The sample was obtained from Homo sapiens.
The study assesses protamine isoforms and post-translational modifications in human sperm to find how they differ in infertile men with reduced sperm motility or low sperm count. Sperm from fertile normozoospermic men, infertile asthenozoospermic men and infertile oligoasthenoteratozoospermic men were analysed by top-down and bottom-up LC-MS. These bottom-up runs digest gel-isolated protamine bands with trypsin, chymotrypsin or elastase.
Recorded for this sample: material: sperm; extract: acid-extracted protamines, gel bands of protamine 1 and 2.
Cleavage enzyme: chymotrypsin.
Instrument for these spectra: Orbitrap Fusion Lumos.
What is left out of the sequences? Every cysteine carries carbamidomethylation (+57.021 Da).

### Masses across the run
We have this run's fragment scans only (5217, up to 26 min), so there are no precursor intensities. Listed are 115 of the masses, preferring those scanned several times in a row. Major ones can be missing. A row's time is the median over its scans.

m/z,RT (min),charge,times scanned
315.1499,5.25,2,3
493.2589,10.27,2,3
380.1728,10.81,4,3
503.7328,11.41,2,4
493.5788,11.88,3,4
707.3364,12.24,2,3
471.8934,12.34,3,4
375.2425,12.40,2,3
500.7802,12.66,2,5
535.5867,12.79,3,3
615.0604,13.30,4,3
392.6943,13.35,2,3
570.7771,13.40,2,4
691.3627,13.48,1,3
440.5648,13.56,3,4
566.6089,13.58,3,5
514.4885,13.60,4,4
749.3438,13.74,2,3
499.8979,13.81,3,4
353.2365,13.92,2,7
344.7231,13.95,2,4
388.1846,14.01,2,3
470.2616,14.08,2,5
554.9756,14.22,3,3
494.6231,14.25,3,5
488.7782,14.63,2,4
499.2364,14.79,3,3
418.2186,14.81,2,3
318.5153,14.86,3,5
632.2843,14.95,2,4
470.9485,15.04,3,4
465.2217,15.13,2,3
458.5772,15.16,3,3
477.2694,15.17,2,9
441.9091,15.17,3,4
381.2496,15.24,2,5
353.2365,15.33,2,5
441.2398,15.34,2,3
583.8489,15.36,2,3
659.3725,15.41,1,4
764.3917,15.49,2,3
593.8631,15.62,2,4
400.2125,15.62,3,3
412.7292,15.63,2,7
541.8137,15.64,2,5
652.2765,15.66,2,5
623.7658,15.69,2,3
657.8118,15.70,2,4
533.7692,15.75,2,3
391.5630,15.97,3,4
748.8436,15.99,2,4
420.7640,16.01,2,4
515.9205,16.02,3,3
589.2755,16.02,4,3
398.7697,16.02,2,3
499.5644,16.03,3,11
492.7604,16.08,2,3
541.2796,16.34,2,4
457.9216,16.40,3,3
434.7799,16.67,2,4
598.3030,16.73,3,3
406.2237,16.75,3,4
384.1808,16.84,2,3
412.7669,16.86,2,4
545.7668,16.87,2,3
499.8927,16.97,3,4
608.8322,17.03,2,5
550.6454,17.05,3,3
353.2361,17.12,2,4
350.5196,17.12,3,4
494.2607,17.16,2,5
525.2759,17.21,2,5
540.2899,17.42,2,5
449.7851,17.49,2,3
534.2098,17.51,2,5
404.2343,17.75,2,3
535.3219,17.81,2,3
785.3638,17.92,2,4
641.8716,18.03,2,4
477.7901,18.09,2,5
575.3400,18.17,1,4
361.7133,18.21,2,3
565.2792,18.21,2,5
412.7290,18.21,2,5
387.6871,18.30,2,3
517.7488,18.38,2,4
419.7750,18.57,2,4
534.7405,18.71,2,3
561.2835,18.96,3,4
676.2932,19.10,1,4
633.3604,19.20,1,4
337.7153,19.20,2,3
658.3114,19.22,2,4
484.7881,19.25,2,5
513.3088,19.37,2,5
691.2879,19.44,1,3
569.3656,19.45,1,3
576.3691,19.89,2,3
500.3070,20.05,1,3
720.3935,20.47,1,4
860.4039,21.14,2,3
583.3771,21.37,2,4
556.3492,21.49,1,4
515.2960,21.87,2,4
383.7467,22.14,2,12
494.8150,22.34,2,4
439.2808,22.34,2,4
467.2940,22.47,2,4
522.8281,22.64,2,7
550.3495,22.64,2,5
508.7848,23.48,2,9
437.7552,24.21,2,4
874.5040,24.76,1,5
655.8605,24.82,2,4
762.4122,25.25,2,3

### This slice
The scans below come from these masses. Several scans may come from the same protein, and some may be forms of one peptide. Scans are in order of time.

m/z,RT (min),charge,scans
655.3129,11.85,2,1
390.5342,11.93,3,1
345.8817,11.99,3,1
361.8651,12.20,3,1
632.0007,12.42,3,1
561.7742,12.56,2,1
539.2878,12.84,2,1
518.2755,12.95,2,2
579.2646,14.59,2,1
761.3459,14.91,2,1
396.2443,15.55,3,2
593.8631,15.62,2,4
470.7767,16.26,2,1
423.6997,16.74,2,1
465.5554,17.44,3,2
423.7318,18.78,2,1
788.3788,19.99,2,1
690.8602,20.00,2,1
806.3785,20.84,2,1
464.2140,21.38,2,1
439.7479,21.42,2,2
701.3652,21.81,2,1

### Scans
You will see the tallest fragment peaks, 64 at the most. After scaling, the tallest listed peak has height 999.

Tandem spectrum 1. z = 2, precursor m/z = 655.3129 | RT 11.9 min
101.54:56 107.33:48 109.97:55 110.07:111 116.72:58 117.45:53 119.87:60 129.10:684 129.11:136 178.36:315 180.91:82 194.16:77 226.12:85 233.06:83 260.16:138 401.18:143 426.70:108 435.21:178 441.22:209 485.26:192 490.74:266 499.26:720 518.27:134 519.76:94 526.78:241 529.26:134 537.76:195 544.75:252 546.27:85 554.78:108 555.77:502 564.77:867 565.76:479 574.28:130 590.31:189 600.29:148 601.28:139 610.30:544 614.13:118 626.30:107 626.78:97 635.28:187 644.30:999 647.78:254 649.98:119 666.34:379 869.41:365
Assignment: REDKDPQKMY
Probability correct: 99%
Protein: Neutrophil gelatinase-associated lipocalin (LCN2, P80188)
Labelled peaks: 441.22 [y3] | 666.34 [y5] | 401.18 [b3] | 529.26 [b4] | 644.30 [b5] | 869.41 [b7] | 435.21 [b7^2] | 499.26 [b8^2] | 564.77 [b9^2] | 626.30 [b5-H2O] | 426.70 [b7-NH3^2] | 490.74 [b8-NH3^2] | 555.77 [b9-H2O^2] | 129.11 [a1] | 226.12 [internal PQ]

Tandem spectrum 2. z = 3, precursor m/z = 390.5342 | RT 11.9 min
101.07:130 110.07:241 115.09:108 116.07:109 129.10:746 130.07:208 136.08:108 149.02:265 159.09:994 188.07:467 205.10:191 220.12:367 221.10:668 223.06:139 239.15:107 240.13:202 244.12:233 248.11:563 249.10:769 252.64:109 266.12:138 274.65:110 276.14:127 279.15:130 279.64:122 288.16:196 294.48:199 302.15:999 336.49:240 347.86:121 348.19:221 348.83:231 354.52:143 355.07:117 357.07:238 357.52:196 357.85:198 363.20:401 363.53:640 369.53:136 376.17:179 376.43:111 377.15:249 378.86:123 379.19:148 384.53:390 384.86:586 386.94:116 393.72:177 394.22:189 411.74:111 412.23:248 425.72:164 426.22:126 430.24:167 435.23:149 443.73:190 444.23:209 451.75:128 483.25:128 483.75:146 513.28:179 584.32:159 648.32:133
Assignment: QHQKAM[Oxidation]KPW
Probability correct: 99%
Protein: Alpha-S2-casein (CSN1S2, P02663, Bos taurus), a common contaminant
Labelled peaks: 205.10 [y1] | 302.15 [y2] | 430.24 [y3] | 648.32 [y5] | 266.12 [b2] | 483.25 [b8^2] | 412.23 [y3-H2O] | 513.28 [y4-CH4SO] | 584.32 [y5-CH4SO] | 444.23 [y7-NH3^2] | 248.11 [b2-H2O] | 249.10 [b2-NH3] | 376.17 [b3-H2O] | 377.15 [b3-NH3] | 252.64 [b4-H2O^2] | 288.16 [b5-H2O^2] | 425.72 [b7-H2O^2] | 426.22 [b7-NH3^2] | 101.07 [a1] | 384.53 [prec-H2O^3] | 384.86 [prec-NH3^3] | 276.14 [internal M[Oxidation]K] | 394.22 [internal HQK] | 110.07 [H immonium] | 159.09 [W immonium]

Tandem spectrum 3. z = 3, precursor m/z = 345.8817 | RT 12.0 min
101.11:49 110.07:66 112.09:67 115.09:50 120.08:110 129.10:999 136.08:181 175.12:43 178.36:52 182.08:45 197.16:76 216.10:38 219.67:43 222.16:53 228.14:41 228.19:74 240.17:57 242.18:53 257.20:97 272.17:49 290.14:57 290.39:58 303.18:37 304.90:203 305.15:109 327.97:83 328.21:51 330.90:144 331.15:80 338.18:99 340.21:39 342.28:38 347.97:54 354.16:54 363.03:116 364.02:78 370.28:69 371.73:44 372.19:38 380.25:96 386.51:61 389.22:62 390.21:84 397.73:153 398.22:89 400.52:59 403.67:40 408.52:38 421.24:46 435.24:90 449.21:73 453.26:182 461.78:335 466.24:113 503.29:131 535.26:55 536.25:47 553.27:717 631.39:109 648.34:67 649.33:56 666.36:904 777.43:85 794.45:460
Assignment: LKKISQRY
Probability correct: 99%
Protein: Alpha-S2-casein (CSN1S2, P02663, Bos taurus), a common contaminant
Labelled peaks: 182.08 [y1] | 338.18 [y2] | 466.24 [y3] | 553.27 [y4] | 666.36 [y5] | 794.45 [y6] | 397.73 [y6^2] | 461.78 [y7^2] | 242.18 [b2] | 370.28 [b3] | 449.21 [y3-NH3] | 535.26 [y4-H2O] | 648.34 [y5-H2O] | 649.33 [y5-NH3] | 389.22 [y6-NH3^2] | 453.26 [y7-NH3^2] | 342.28 [a3] | 216.10 [internal SQ] | 257.20 [internal KK] | 101.11 [K immonium] | 112.09 [R-NH3 immonium] | 136.08 [Y immonium]

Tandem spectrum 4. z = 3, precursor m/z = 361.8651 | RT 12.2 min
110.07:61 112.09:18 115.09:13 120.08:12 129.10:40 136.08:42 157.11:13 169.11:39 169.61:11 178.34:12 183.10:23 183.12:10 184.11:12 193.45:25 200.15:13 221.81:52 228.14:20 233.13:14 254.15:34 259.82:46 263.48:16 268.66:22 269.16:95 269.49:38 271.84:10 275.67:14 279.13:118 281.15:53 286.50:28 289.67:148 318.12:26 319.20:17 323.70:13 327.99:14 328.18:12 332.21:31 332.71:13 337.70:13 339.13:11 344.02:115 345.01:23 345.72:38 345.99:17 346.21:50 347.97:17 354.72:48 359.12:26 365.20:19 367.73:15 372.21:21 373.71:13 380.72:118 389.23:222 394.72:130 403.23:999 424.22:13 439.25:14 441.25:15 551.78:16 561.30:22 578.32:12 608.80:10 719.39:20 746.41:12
Assignment: RAHGRINPY
Probability correct: 98%
Protein: Large ribosomal subunit protein uL22 (RPL17, P18621)
Labelled peaks: 279.13 [y2] | 719.39 [y6] | 228.14 [b2] | 365.20 [b3] | 183.10 [b3^2] | 578.32 [b5] | 289.67 [b5^2] | 346.21 [b6^2] | 403.23 [b7^2] | 561.30 [b5-NH3] | 281.15 [b5-NH3^2] | 337.70 [b6-NH3^2] | 394.72 [b7-NH3^2] | 200.15 [a2] | 441.25 [internal GRIN] | 110.07 [H immonium] | 112.09 [R-NH3 immonium] | 136.08 [Y immonium]

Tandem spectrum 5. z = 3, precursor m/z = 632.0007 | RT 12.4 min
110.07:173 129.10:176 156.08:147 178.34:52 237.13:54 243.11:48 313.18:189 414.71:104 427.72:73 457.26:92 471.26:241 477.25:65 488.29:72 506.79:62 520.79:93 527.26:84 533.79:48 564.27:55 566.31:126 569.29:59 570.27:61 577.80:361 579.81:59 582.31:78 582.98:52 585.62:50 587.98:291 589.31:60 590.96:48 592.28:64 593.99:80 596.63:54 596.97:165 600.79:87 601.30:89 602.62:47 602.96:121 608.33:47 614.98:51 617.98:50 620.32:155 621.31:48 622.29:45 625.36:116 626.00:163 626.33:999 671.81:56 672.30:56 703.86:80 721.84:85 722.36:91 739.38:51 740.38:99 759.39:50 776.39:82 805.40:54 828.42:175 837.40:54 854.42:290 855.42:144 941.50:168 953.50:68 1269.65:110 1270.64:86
Assignment: KRTSPEELVNDHARKN
Probability correct: 99%
Protein: Sperm protein associated with the nucleus on the X chromosome D (SPANXD, Q9BXN6)
Labelled peaks: 625.36 [y5] | 313.18 [y5^2] | 740.38 [y6] | 854.42 [y7] | 427.72 [y7^2] | 477.25 [y8^2] | 533.79 [y9^2] | 805.40 [y14^2] | 828.42 [b7] | 414.71 [b7^2] | 941.50 [b8] | 471.26 [b8^2] | 520.79 [b9^2] | 1269.65 [b11] | 703.86 [b12^2] | 739.38 [b13^2] | 608.33 [y5-NH3] | 722.36 [y6-H2O] | 837.40 [y7-NH3] | 589.31 [y10-H2O^2] | 626.00 [prec-H2O^3] | 626.33 [prec-NH3^3] | 110.07 [H immonium]

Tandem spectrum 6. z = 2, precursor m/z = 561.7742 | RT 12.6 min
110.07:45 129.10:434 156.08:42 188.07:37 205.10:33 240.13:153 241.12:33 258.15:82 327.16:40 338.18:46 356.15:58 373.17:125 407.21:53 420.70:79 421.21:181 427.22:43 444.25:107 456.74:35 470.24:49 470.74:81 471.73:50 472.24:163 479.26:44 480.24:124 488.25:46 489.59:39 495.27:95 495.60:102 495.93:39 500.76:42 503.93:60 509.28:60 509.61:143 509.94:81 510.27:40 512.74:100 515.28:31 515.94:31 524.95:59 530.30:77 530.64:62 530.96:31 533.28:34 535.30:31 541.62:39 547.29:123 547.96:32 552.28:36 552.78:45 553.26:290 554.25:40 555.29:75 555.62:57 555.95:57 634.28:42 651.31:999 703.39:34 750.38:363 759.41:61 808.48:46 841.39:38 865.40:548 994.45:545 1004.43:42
Assignment: KEDVPSERY
Probability correct: 90%
Labelled peaks: 338.18 [y2] | 554.25 [y4] | 651.31 [y5] | 750.38 [y6] | 865.40 [y7] | 994.45 [y8] | 258.15 [b2] | 373.17 [b3] | 472.24 [b4] | 634.28 [y5-NH3] | 240.13 [b2-H2O] | 241.12 [b2-NH3] | 356.15 [b3-NH3] | 444.25 [a4] | 553.26 [prec-NH3^2] | 470.24 [internal PSER]

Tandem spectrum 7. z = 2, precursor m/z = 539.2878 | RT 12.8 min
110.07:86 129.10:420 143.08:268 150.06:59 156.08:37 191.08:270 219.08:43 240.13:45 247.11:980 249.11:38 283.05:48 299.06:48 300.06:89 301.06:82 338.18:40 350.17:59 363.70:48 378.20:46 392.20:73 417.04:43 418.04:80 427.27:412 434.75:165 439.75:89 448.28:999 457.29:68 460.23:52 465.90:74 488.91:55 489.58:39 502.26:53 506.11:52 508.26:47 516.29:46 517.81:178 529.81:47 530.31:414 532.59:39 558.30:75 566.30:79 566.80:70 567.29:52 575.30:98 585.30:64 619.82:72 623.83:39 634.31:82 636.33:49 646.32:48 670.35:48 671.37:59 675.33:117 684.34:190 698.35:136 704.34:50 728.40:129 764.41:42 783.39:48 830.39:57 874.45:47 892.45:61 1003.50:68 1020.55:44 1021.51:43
Assignment: unidentified

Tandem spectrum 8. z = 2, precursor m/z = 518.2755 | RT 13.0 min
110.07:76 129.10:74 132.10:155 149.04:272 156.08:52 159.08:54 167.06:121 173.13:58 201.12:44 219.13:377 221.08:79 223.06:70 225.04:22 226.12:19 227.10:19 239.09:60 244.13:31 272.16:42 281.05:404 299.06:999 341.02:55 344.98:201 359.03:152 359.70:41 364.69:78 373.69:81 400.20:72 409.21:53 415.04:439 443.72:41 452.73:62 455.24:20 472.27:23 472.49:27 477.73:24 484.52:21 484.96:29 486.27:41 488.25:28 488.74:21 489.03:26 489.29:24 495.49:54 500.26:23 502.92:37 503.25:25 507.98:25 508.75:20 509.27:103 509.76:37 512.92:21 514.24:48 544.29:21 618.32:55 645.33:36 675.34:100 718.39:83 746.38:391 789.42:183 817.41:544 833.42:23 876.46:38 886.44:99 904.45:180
Assignment: TSRTTAGAASL
Probability correct: 99%
Protein: Protein Flattop (CFAP126, Q5VTH2)
Labelled peaks: 132.10 [y1] | 219.13 [y2] | 618.32 [b6] | 675.34 [b7] | 746.38 [b8] | 373.69 [b8^2] | 817.41 [b9] | 409.21 [b9^2] | 904.45 [b10] | 452.73 [b10^2] | 201.12 [y2-H2O] | 272.16 [y3-H2O] | 364.69 [b8-H2O^2] | 400.20 [b9-H2O^2] | 886.44 [b10-H2O] | 443.72 [b10-H2O^2] | 718.39 [a8] | 789.42 [a9] | 876.46 [a10] | 509.27 [prec-H2O^2] | 509.76 [prec-NH3^2]

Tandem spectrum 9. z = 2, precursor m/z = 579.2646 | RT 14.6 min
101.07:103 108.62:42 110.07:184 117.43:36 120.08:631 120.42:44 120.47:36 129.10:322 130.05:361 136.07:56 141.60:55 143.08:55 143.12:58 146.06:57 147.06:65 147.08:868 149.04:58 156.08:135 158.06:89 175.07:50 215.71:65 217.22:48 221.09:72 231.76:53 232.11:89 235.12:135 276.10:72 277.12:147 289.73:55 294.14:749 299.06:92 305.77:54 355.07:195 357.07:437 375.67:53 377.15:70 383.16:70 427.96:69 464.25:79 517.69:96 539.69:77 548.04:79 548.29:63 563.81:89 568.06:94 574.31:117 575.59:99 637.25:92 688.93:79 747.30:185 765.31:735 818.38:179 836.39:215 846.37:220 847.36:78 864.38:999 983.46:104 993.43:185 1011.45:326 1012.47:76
Assignment: HPEDTGQVFQ
Probability correct: 99%
Protein: Prostate-specific antigen (KLK3, P07288)
Labelled peaks: 147.08 [y1] | 294.14 [y2] | 235.12 [b2] | 637.25 [b6] | 765.31 [b7] | 383.16 [b7^2] | 864.38 [b8] | 1011.45 [b9] | 130.05 [y1-NH3] | 277.12 [y2-NH3] | 747.30 [b7-H2O] | 846.37 [b8-H2O] | 847.36 [b8-NH3] | 993.43 [b9-H2O] | 836.39 [a8] | 101.07 [Q immonium] | 110.07 [H immonium] | 120.08 [F immonium]

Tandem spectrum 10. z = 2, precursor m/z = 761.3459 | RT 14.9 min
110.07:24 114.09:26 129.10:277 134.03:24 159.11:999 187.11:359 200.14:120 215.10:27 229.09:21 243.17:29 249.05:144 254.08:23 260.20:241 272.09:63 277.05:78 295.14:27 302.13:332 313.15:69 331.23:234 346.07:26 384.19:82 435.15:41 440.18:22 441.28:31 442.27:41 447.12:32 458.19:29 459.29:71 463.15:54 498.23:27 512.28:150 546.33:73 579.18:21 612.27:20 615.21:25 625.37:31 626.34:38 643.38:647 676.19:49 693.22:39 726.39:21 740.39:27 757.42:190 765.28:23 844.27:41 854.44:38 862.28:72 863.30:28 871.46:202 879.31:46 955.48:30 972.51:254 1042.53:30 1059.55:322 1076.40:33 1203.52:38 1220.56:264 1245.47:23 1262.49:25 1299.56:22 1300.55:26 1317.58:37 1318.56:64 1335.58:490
Assignment: no confident match

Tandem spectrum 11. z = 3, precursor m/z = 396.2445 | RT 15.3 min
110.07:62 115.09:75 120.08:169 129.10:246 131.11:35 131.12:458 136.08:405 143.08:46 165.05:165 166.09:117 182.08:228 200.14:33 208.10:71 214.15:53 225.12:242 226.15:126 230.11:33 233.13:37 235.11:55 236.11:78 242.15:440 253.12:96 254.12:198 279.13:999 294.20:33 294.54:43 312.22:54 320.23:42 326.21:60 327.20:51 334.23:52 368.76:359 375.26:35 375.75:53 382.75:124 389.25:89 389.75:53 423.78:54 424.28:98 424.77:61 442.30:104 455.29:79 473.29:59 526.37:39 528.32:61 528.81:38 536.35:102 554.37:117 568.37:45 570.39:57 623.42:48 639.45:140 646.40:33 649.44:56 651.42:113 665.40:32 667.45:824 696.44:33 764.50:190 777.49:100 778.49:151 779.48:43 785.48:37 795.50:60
Assignment: IQPKTKVIPY
Probability correct: 99%
Protein: Alpha-S2-casein (CSN1S2, P02663, Bos taurus), a common contaminant
Labelled peaks: 182.08 [y1] | 279.13 [y2] | 473.29 [y8^2] | 242.15 [b2] | 696.44 [b6] | 795.50 [b7] | 528.32 [y9-H2O^2] | 528.81 [y9-NH3^2] | 225.12 [b2-NH3] | 777.49 [b7-H2O] | 778.49 [b7-NH3] | 389.25 [b7-H2O^2] | 214.15 [a2] | 327.20 [internal PKT] | 442.30 [internal TKVI] | 667.45 [internal PKTKVI] | 136.08 [Y immonium]

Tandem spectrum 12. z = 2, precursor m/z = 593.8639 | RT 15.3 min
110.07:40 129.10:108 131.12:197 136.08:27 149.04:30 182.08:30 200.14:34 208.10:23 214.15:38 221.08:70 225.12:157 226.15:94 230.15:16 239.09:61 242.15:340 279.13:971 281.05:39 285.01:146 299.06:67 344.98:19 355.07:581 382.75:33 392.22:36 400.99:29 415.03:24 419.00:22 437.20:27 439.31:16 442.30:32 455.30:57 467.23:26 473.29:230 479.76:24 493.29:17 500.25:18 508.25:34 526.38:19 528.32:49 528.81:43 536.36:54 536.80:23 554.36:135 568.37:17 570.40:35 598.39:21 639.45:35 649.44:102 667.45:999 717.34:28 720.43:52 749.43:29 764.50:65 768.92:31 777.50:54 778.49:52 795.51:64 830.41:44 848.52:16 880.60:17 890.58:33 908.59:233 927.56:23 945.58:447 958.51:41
The same neutral mass as scan 11, in a different charge state and at about the same time. The peaks in common include scan 11's b2, b7, y1, y2 and y8^2.
Assignment: IQPKTKVIPY
Probability correct: 98%
Protein: Alpha-S2-casein (CSN1S2, P02663, Bos taurus), a common contaminant
Labelled peaks: 182.08 [y1] | 279.13 [y2] | 392.22 [y3] | 720.43 [y6] | 848.52 [y7] | 945.58 [y8] | 473.29 [y8^2] | 242.15 [b2] | 795.51 [b7] | 908.59 [b8] | 927.56 [y8-H2O] | 528.32 [y9-H2O^2] | 528.81 [y9-NH3^2] | 225.12 [b2-NH3] | 777.50 [b7-H2O] | 890.58 [b8-H2O] | 214.15 [a2] | 880.60 [a8] | 226.15 [internal PK] | 230.15 [internal KT] | 442.30 [internal TKVI] | 455.30 [internal PKTK] | 554.36 [internal PKTKV] | 667.45 [internal PKTKVI] | 136.08 [Y immonium]

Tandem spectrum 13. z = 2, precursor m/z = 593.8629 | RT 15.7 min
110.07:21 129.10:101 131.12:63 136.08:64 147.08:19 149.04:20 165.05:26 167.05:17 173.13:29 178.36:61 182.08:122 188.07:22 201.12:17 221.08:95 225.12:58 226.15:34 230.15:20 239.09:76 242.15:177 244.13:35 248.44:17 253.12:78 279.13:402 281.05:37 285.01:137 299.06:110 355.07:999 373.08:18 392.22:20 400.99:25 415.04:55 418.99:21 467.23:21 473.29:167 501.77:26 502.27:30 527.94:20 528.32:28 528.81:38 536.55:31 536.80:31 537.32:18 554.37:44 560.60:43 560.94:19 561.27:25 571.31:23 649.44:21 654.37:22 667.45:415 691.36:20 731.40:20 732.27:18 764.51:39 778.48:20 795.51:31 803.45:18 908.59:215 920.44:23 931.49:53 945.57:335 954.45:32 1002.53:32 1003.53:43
Same neutral mass as scan 11, in a different charge state and at about the same time. Recurring here: that scan's b2, b7, y1, y2 and y8^2.
Assignment: IQPKTKVIPY
Probability correct: 90%
Protein: Alpha-S2-casein (CSN1S2, P02663, Bos taurus), a common contaminant
Labelled peaks: 182.08 [y1] | 279.13 [y2] | 392.22 [y3] | 945.57 [y8] | 473.29 [y8^2] | 537.32 [y9^2] | 242.15 [b2] | 795.51 [b7] | 908.59 [b8] | 528.32 [y9-H2O^2] | 528.81 [y9-NH3^2] | 225.12 [b2-NH3] | 778.48 [b7-NH3] | 554.37 [internal PKTKV] | 667.45 [internal PKTKVI] | 136.08 [Y immonium]

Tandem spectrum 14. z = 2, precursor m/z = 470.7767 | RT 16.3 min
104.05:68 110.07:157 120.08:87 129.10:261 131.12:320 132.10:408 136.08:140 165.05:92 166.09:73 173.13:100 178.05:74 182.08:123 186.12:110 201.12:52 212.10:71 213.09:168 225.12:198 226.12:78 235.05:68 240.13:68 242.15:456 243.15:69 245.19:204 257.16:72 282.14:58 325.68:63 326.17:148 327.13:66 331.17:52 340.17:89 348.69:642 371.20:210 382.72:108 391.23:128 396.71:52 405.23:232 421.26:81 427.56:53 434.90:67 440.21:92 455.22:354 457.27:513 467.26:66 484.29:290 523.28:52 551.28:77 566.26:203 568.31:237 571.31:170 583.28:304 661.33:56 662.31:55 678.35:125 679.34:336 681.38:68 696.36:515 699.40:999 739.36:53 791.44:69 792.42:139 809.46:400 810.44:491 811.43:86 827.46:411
Assignment: IQKNPDLL
Probability correct: 99%
Protein: Protein Flattop (CFAP126, Q5VTH2)
Labelled peaks: 132.10 [y1] | 245.19 [y2] | 457.27 [y4] | 571.31 [y5] | 699.40 [y6] | 827.46 [y7] | 242.15 [b2] | 484.29 [b4] | 696.36 [b6] | 348.69 [b6^2] | 809.46 [b7] | 405.23 [b7^2] | 810.44 [y7-NH3] | 225.12 [b2-NH3] | 467.26 [b4-NH3] | 678.35 [b6-H2O] | 679.34 [b6-NH3] | 340.17 [b6-NH3^2] | 791.44 [b7-H2O] | 792.42 [b7-NH3] | 396.71 [b7-NH3^2] | 212.10 [internal NP] | 213.09 [internal PD] | 243.15 [internal KN] | 257.16 [internal QK] | 326.17 [internal PDL] | 327.13 [internal NPD] | 371.20 [internal QKN] | 440.21 [internal NPDL] | 455.22 [internal KNPD]

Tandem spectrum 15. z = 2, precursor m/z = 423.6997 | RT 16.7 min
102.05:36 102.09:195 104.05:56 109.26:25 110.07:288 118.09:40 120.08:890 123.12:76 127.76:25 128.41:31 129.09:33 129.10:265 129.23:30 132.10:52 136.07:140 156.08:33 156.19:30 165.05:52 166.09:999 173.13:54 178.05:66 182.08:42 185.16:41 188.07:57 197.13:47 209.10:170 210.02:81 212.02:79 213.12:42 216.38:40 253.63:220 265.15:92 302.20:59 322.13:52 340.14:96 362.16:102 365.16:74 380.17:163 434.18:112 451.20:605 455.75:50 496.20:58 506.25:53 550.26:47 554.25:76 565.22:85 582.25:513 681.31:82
Assignment: NQHAMVF
Probability correct: 95%
Protein: Neutrophil gelatinase-associated lipocalin (LCN2, P80188)
Labelled peaks: 166.09 [y1] | 265.15 [y2] | 380.17 [b3] | 451.20 [b4] | 582.25 [b5] | 681.31 [b6] | 362.16 [b3-H2O] | 434.18 [b4-NH3] | 565.22 [b5-NH3] | 209.10 [internal HA] | 340.14 [internal HAM] | 104.05 [M immonium] | 110.07 [H immonium] | 120.08 [F immonium]

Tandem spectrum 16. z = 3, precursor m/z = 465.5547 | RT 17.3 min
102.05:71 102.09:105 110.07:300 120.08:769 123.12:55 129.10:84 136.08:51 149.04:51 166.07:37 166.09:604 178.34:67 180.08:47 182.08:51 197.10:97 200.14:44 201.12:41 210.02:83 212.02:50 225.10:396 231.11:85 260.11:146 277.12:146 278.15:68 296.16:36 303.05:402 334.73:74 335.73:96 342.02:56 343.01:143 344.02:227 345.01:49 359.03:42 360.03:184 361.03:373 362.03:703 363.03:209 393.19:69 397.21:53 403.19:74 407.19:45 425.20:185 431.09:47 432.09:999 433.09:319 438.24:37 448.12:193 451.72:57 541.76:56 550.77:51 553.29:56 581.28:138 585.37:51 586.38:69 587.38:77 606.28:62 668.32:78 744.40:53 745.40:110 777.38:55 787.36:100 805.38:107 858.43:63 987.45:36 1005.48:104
Assignment: HSPAFQHPPTEF
Probability correct: 99%
Protein: Clusterin (CLU, P10909)
Labelled peaks: 166.09 [y1] | 225.10 [b2] | 393.19 [b4] | 668.32 [b6] | 805.38 [b7] | 403.19 [b7^2] | 451.72 [b8^2] | 550.77 [b10^2] | 277.12 [y2-H2O] | 787.36 [b7-H2O] | 541.76 [b10-H2O^2] | 606.28 [b11-H2O^2] | 197.10 [a2] | 777.38 [a7] | 278.15 [internal PPT-H2O] | 296.16 [internal PPT] | 425.20 [internal PPTE] | 581.28 [internal PAFQH] | 102.05 [E immonium] | 110.07 [H immonium] | 120.08 [F immonium]

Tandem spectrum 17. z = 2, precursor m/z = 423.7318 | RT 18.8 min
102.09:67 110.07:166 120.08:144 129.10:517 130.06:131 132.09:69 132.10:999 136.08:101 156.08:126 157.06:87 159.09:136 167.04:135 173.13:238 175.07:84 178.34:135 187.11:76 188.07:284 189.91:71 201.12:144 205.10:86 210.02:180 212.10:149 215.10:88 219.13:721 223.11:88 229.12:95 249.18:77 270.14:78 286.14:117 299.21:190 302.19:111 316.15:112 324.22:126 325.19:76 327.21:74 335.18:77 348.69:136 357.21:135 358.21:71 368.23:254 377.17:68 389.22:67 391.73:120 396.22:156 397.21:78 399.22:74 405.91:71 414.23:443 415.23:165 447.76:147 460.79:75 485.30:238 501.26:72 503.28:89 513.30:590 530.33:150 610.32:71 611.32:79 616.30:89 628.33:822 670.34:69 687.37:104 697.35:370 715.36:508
Assignment: KGLDVDSL
Probability correct: 95%
Protein: Large ribosomal subunit protein uL22 (RPL17, P18621)
Labelled peaks: 132.10 [y1] | 219.13 [y2] | 299.21 [b3] | 414.23 [b4] | 513.30 [b5] | 628.33 [b6] | 715.36 [b7] | 201.12 [y2-H2O] | 316.15 [y3-H2O] | 396.22 [b4-H2O] | 610.32 [b6-H2O] | 697.35 [b7-H2O] | 485.30 [a5] | 687.37 [a7] | 215.10 [internal DV] | 229.12 [internal LD] | 286.14 [internal GLD]

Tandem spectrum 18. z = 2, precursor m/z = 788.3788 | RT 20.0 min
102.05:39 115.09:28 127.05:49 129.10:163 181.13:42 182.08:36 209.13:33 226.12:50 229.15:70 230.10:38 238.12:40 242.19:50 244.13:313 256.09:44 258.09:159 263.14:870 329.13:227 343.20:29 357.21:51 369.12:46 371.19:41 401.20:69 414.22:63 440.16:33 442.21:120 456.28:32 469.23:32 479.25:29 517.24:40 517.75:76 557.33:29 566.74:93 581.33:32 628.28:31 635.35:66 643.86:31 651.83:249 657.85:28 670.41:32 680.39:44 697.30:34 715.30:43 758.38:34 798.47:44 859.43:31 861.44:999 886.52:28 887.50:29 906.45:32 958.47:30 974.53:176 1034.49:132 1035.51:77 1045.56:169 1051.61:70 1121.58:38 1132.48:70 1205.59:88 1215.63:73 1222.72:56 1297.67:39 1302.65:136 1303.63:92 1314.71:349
Assignment: GSEPCALPERPSLY
Probability correct: 99%
Protein: Prostate-specific antigen (KLK3, P07288)
Labelled peaks: 182.08 [y1] | 479.25 [y4] | 635.35 [y5] | 861.44 [y7] | 974.53 [y8] | 1045.56 [y9] | 1205.59 [y10] | 1302.65 [y11] | 651.83 [y11^2] | 715.30 [b7] | 127.05 [b2-H2O] | 256.09 [b3-H2O] | 697.30 [b7-H2O] | 329.13 [internal PCA] | 442.21 [internal PCAL] | 102.05 [E immonium]

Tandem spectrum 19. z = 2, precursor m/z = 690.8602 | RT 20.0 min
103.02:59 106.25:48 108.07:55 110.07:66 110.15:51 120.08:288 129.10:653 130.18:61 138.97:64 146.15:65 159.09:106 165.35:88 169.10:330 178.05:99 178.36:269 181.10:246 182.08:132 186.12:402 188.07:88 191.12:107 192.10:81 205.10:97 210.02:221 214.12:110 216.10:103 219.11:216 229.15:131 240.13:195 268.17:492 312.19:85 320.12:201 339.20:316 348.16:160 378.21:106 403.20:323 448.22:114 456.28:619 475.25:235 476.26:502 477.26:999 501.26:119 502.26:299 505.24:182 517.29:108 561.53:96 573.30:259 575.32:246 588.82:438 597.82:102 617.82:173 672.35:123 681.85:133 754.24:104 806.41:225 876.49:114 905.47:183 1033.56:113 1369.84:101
Assignment: FAEKVTSLGKDW
Probability correct: 99%
Protein: Cysteine-rich protein 2 (CRIP2, P52943)
Labelled peaks: 205.10 [y1] | 320.12 [y2] | 448.22 [y3] | 505.24 [y4] | 806.41 [y7] | 905.47 [y8] | 1033.56 [y9] | 517.29 [y9^2] | 219.11 [b2] | 348.16 [b3] | 476.26 [b4] | 575.32 [b5] | 876.49 [b8] | 588.82 [b11^2] | 573.30 [y10-NH3^2] | 191.12 [a2] | 681.85 [prec-H2O^2] | 120.08 [F immonium] | 159.09 [W immonium]

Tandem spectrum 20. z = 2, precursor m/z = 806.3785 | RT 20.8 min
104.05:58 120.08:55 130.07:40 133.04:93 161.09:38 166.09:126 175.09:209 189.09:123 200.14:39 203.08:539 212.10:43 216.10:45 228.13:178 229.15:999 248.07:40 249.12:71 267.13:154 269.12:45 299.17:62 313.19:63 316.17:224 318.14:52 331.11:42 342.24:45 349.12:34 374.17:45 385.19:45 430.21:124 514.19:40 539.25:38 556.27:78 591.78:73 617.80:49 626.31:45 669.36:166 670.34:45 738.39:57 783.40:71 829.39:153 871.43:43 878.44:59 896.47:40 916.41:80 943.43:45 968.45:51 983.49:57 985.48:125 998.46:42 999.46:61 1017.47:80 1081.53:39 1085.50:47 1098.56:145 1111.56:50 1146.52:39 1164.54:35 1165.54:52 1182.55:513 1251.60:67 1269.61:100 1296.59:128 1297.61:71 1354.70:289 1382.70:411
Assignment: MAINPSKENLCSTF
Probability correct: 99%
Protein: Alpha-S2-casein (CSN1S2, P02663, Bos taurus), a common contaminant
Labelled peaks: 166.09 [y1] | 267.13 [y2] | 514.19 [y4] | 998.46 [y8] | 1085.50 [y9] | 1182.55 [y10] | 591.78 [y10^2] | 1296.59 [y11] | 203.08 [b2] | 316.17 [b3] | 430.21 [b4] | 871.43 [b8] | 985.48 [b9] | 1098.56 [b10] | 249.12 [y2-H2O] | 1164.54 [y10-H2O] | 968.45 [b9-NH3] | 1081.53 [b10-NH3] | 175.09 [a2] | 161.09 [internal ST-CO] | 189.09 [internal ST] | 200.14 [internal IN-CO] | 212.10 [internal NP] | 228.13 [internal IN] | 248.07 [internal CS] | 299.17 [internal AIN] | 313.19 [internal PSK] | 331.11 [internal CST-H2O] | 349.12 [internal CST] | 556.27 [internal PSKEN] | 669.36 [internal PSKENL] | 104.05 [M immonium] | 120.08 [F immonium] | 133.04 [C(cam) immonium]

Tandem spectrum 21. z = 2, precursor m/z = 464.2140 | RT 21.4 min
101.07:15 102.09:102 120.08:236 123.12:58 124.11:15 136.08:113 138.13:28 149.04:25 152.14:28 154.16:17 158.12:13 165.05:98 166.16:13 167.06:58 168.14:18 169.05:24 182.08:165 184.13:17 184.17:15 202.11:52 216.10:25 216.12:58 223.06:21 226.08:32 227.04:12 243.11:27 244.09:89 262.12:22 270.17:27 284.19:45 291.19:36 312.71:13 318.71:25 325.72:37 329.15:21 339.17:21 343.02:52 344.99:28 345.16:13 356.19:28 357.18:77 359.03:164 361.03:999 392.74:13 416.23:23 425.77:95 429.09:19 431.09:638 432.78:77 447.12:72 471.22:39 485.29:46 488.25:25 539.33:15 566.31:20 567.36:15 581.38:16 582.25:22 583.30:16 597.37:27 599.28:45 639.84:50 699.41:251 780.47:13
Assignment: NEINQFY
Probability correct: 85%
Alternative assignments: none of these (prob. 15%)
Protein: Alpha-S2-casein (CSN1S2, P02663, Bos taurus), a common contaminant
Labelled peaks: 182.08 [y1] | 329.15 [y2] | 244.09 [b2] | 357.18 [b3] | 471.22 [b4] | 599.28 [b5] | 226.08 [b2-H2O] | 339.17 [b3-H2O] | 582.25 [b5-NH3] | 216.10 [a2] | 101.07 [Q immonium] | 120.08 [F immonium] | 136.08 [Y immonium]

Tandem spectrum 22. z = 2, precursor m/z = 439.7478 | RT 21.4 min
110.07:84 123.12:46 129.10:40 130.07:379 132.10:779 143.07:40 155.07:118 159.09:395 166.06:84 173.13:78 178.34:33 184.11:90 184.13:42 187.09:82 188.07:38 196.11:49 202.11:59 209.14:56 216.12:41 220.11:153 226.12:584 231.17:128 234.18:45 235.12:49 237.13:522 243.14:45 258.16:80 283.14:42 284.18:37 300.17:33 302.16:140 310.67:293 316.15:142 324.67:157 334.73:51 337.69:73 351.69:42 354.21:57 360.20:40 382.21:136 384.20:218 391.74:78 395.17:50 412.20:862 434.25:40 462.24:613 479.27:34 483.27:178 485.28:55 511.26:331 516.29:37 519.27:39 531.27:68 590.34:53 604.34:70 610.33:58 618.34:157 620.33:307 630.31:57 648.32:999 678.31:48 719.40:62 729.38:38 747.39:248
Assignment: VHPQWVL
Probability correct: 95%
Protein: Prostate-specific antigen (KLK3, P07288) (or a close relative)
Labelled peaks: 132.10 [y1] | 231.17 [y2] | 237.13 [b2] | 462.24 [b4] | 648.32 [b5] | 324.67 [b5^2] | 747.39 [b6] | 630.31 [b5-H2O] | 316.15 [b5-NH3^2] | 729.38 [b6-H2O] | 209.14 [a2] | 434.25 [a4] | 620.33 [a5] | 719.40 [a6] | 226.12 [internal PQ] | 235.12 [internal HP] | 412.20 [internal PQW] | 511.26 [internal PQWV] | 110.07 [H immonium] | 159.09 [W immonium]

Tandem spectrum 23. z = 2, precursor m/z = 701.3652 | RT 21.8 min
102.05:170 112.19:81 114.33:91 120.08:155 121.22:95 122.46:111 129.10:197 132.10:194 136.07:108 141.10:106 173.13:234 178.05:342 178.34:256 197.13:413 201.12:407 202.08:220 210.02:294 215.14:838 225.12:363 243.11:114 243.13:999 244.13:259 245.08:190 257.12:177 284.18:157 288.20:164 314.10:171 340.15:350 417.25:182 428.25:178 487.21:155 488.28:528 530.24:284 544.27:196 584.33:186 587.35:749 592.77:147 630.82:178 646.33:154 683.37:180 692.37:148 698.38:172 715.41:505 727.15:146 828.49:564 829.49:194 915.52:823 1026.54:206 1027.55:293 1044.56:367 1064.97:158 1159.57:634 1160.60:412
Assignment: ELDESLQVAERL
Probability correct: 99%
Protein: Clusterin (CLU, P10909)
Labelled peaks: 132.10 [y1] | 288.20 [y2] | 417.25 [y3] | 488.28 [y4] | 587.35 [y5] | 715.41 [y6] | 828.49 [y7] | 915.52 [y8] | 1044.56 [y9] | 243.13 [b2] | 487.21 [b4] | 698.38 [y6-NH3] | 1026.54 [y9-H2O] | 1027.55 [y9-NH3] | 225.12 [b2-H2O] | 340.15 [b3-H2O] | 102.05 [a1] | 215.14 [a2] | 692.37 [prec-H2O^2] | 173.13 [internal SL-CO] | 201.12 [internal SL] | 245.08 [internal DE] | 428.25 [internal SLQV]

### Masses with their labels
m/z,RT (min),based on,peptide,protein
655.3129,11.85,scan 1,REDKDPQKMY,LCN2
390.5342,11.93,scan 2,QHQKAM[Oxidation]KPW,"CSN1S2 of Bos taurus, a contaminant"
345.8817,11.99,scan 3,LKKISQRY,"CSN1S2 of Bos taurus, a contaminant"
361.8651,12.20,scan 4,RAHGRINPY,RPL17
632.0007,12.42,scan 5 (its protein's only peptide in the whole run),KRTSPEELVNDHARKN,SPANXD (rests on one peptide)
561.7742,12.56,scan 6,KEDVPSERY,-
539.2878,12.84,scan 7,unlabelled,-
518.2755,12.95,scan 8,TSRTTAGAASL,CFAP126
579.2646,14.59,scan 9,HPEDTGQVFQ,KLK3
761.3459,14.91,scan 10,unlabelled,-
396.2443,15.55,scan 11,IQPKTKVIPY,"CSN1S2 of Bos taurus, a contaminant"
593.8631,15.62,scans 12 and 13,IQPKTKVIPY,"CSN1S2 of Bos taurus, a contaminant"
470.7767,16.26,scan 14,IQKNPDLL,CFAP126
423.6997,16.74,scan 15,NQHAMVF,LCN2
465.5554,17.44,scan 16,HSPAFQHPPTEF,CLU
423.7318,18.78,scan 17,KGLDVDSL,RPL17
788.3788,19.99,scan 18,GSEPCALPERPSLY,KLK3
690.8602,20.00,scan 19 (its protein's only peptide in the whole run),FAEKVTSLGKDW,CRIP2 (rests on one peptide)
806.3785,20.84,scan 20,MAINPSKENLCSTF,"CSN1S2 of Bos taurus, a contaminant"
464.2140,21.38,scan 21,NEINQFY,"CSN1S2 of Bos taurus, a contaminant"
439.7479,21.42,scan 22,VHPQWVL,KLK3 (or a close relative)
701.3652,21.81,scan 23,ELDESLQVAERL,CLU

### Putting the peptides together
- Scans 1 and 15: 2 peptides of Neutrophil gelatinase-associated lipocalin (LCN2, P80188). These scans cover residues 63-72 and 136-142 of its 198 residues.
- Scans 2, 3, 11, 12, 13, 20 and 21: 5 peptides of Alpha-S2-casein (CSN1S2, P02663, Bos taurus), a common contaminant. These scans cover residues 41-54, 98-104, 179-186 and 200-218 of its 222 residues.
- Scans 4 and 17: 2 peptides of Large ribosomal subunit protein uL22 (RPL17, P18621). These scans cover residues 105-112 and 131-139 of its 184 residues.
- Scans 8 and 14: 2 peptides of Protein Flattop (CFAP126, Q5VTH2). These scans cover residues 82-92 and 96-103 of its 177 residues.
- Scans 9, 18 and 22: 3 peptides of Prostate-specific antigen (KLK3, P07288). These scans cover residues 55-61, 82-91 and 230-243 of its 261 residues. 1 of the peptides could also come from a close relative.
- Scans 16 and 23: 2 peptides of Clusterin (CLU, P10909). These scans cover residues 263-274 and 326-337 of its 449 residues.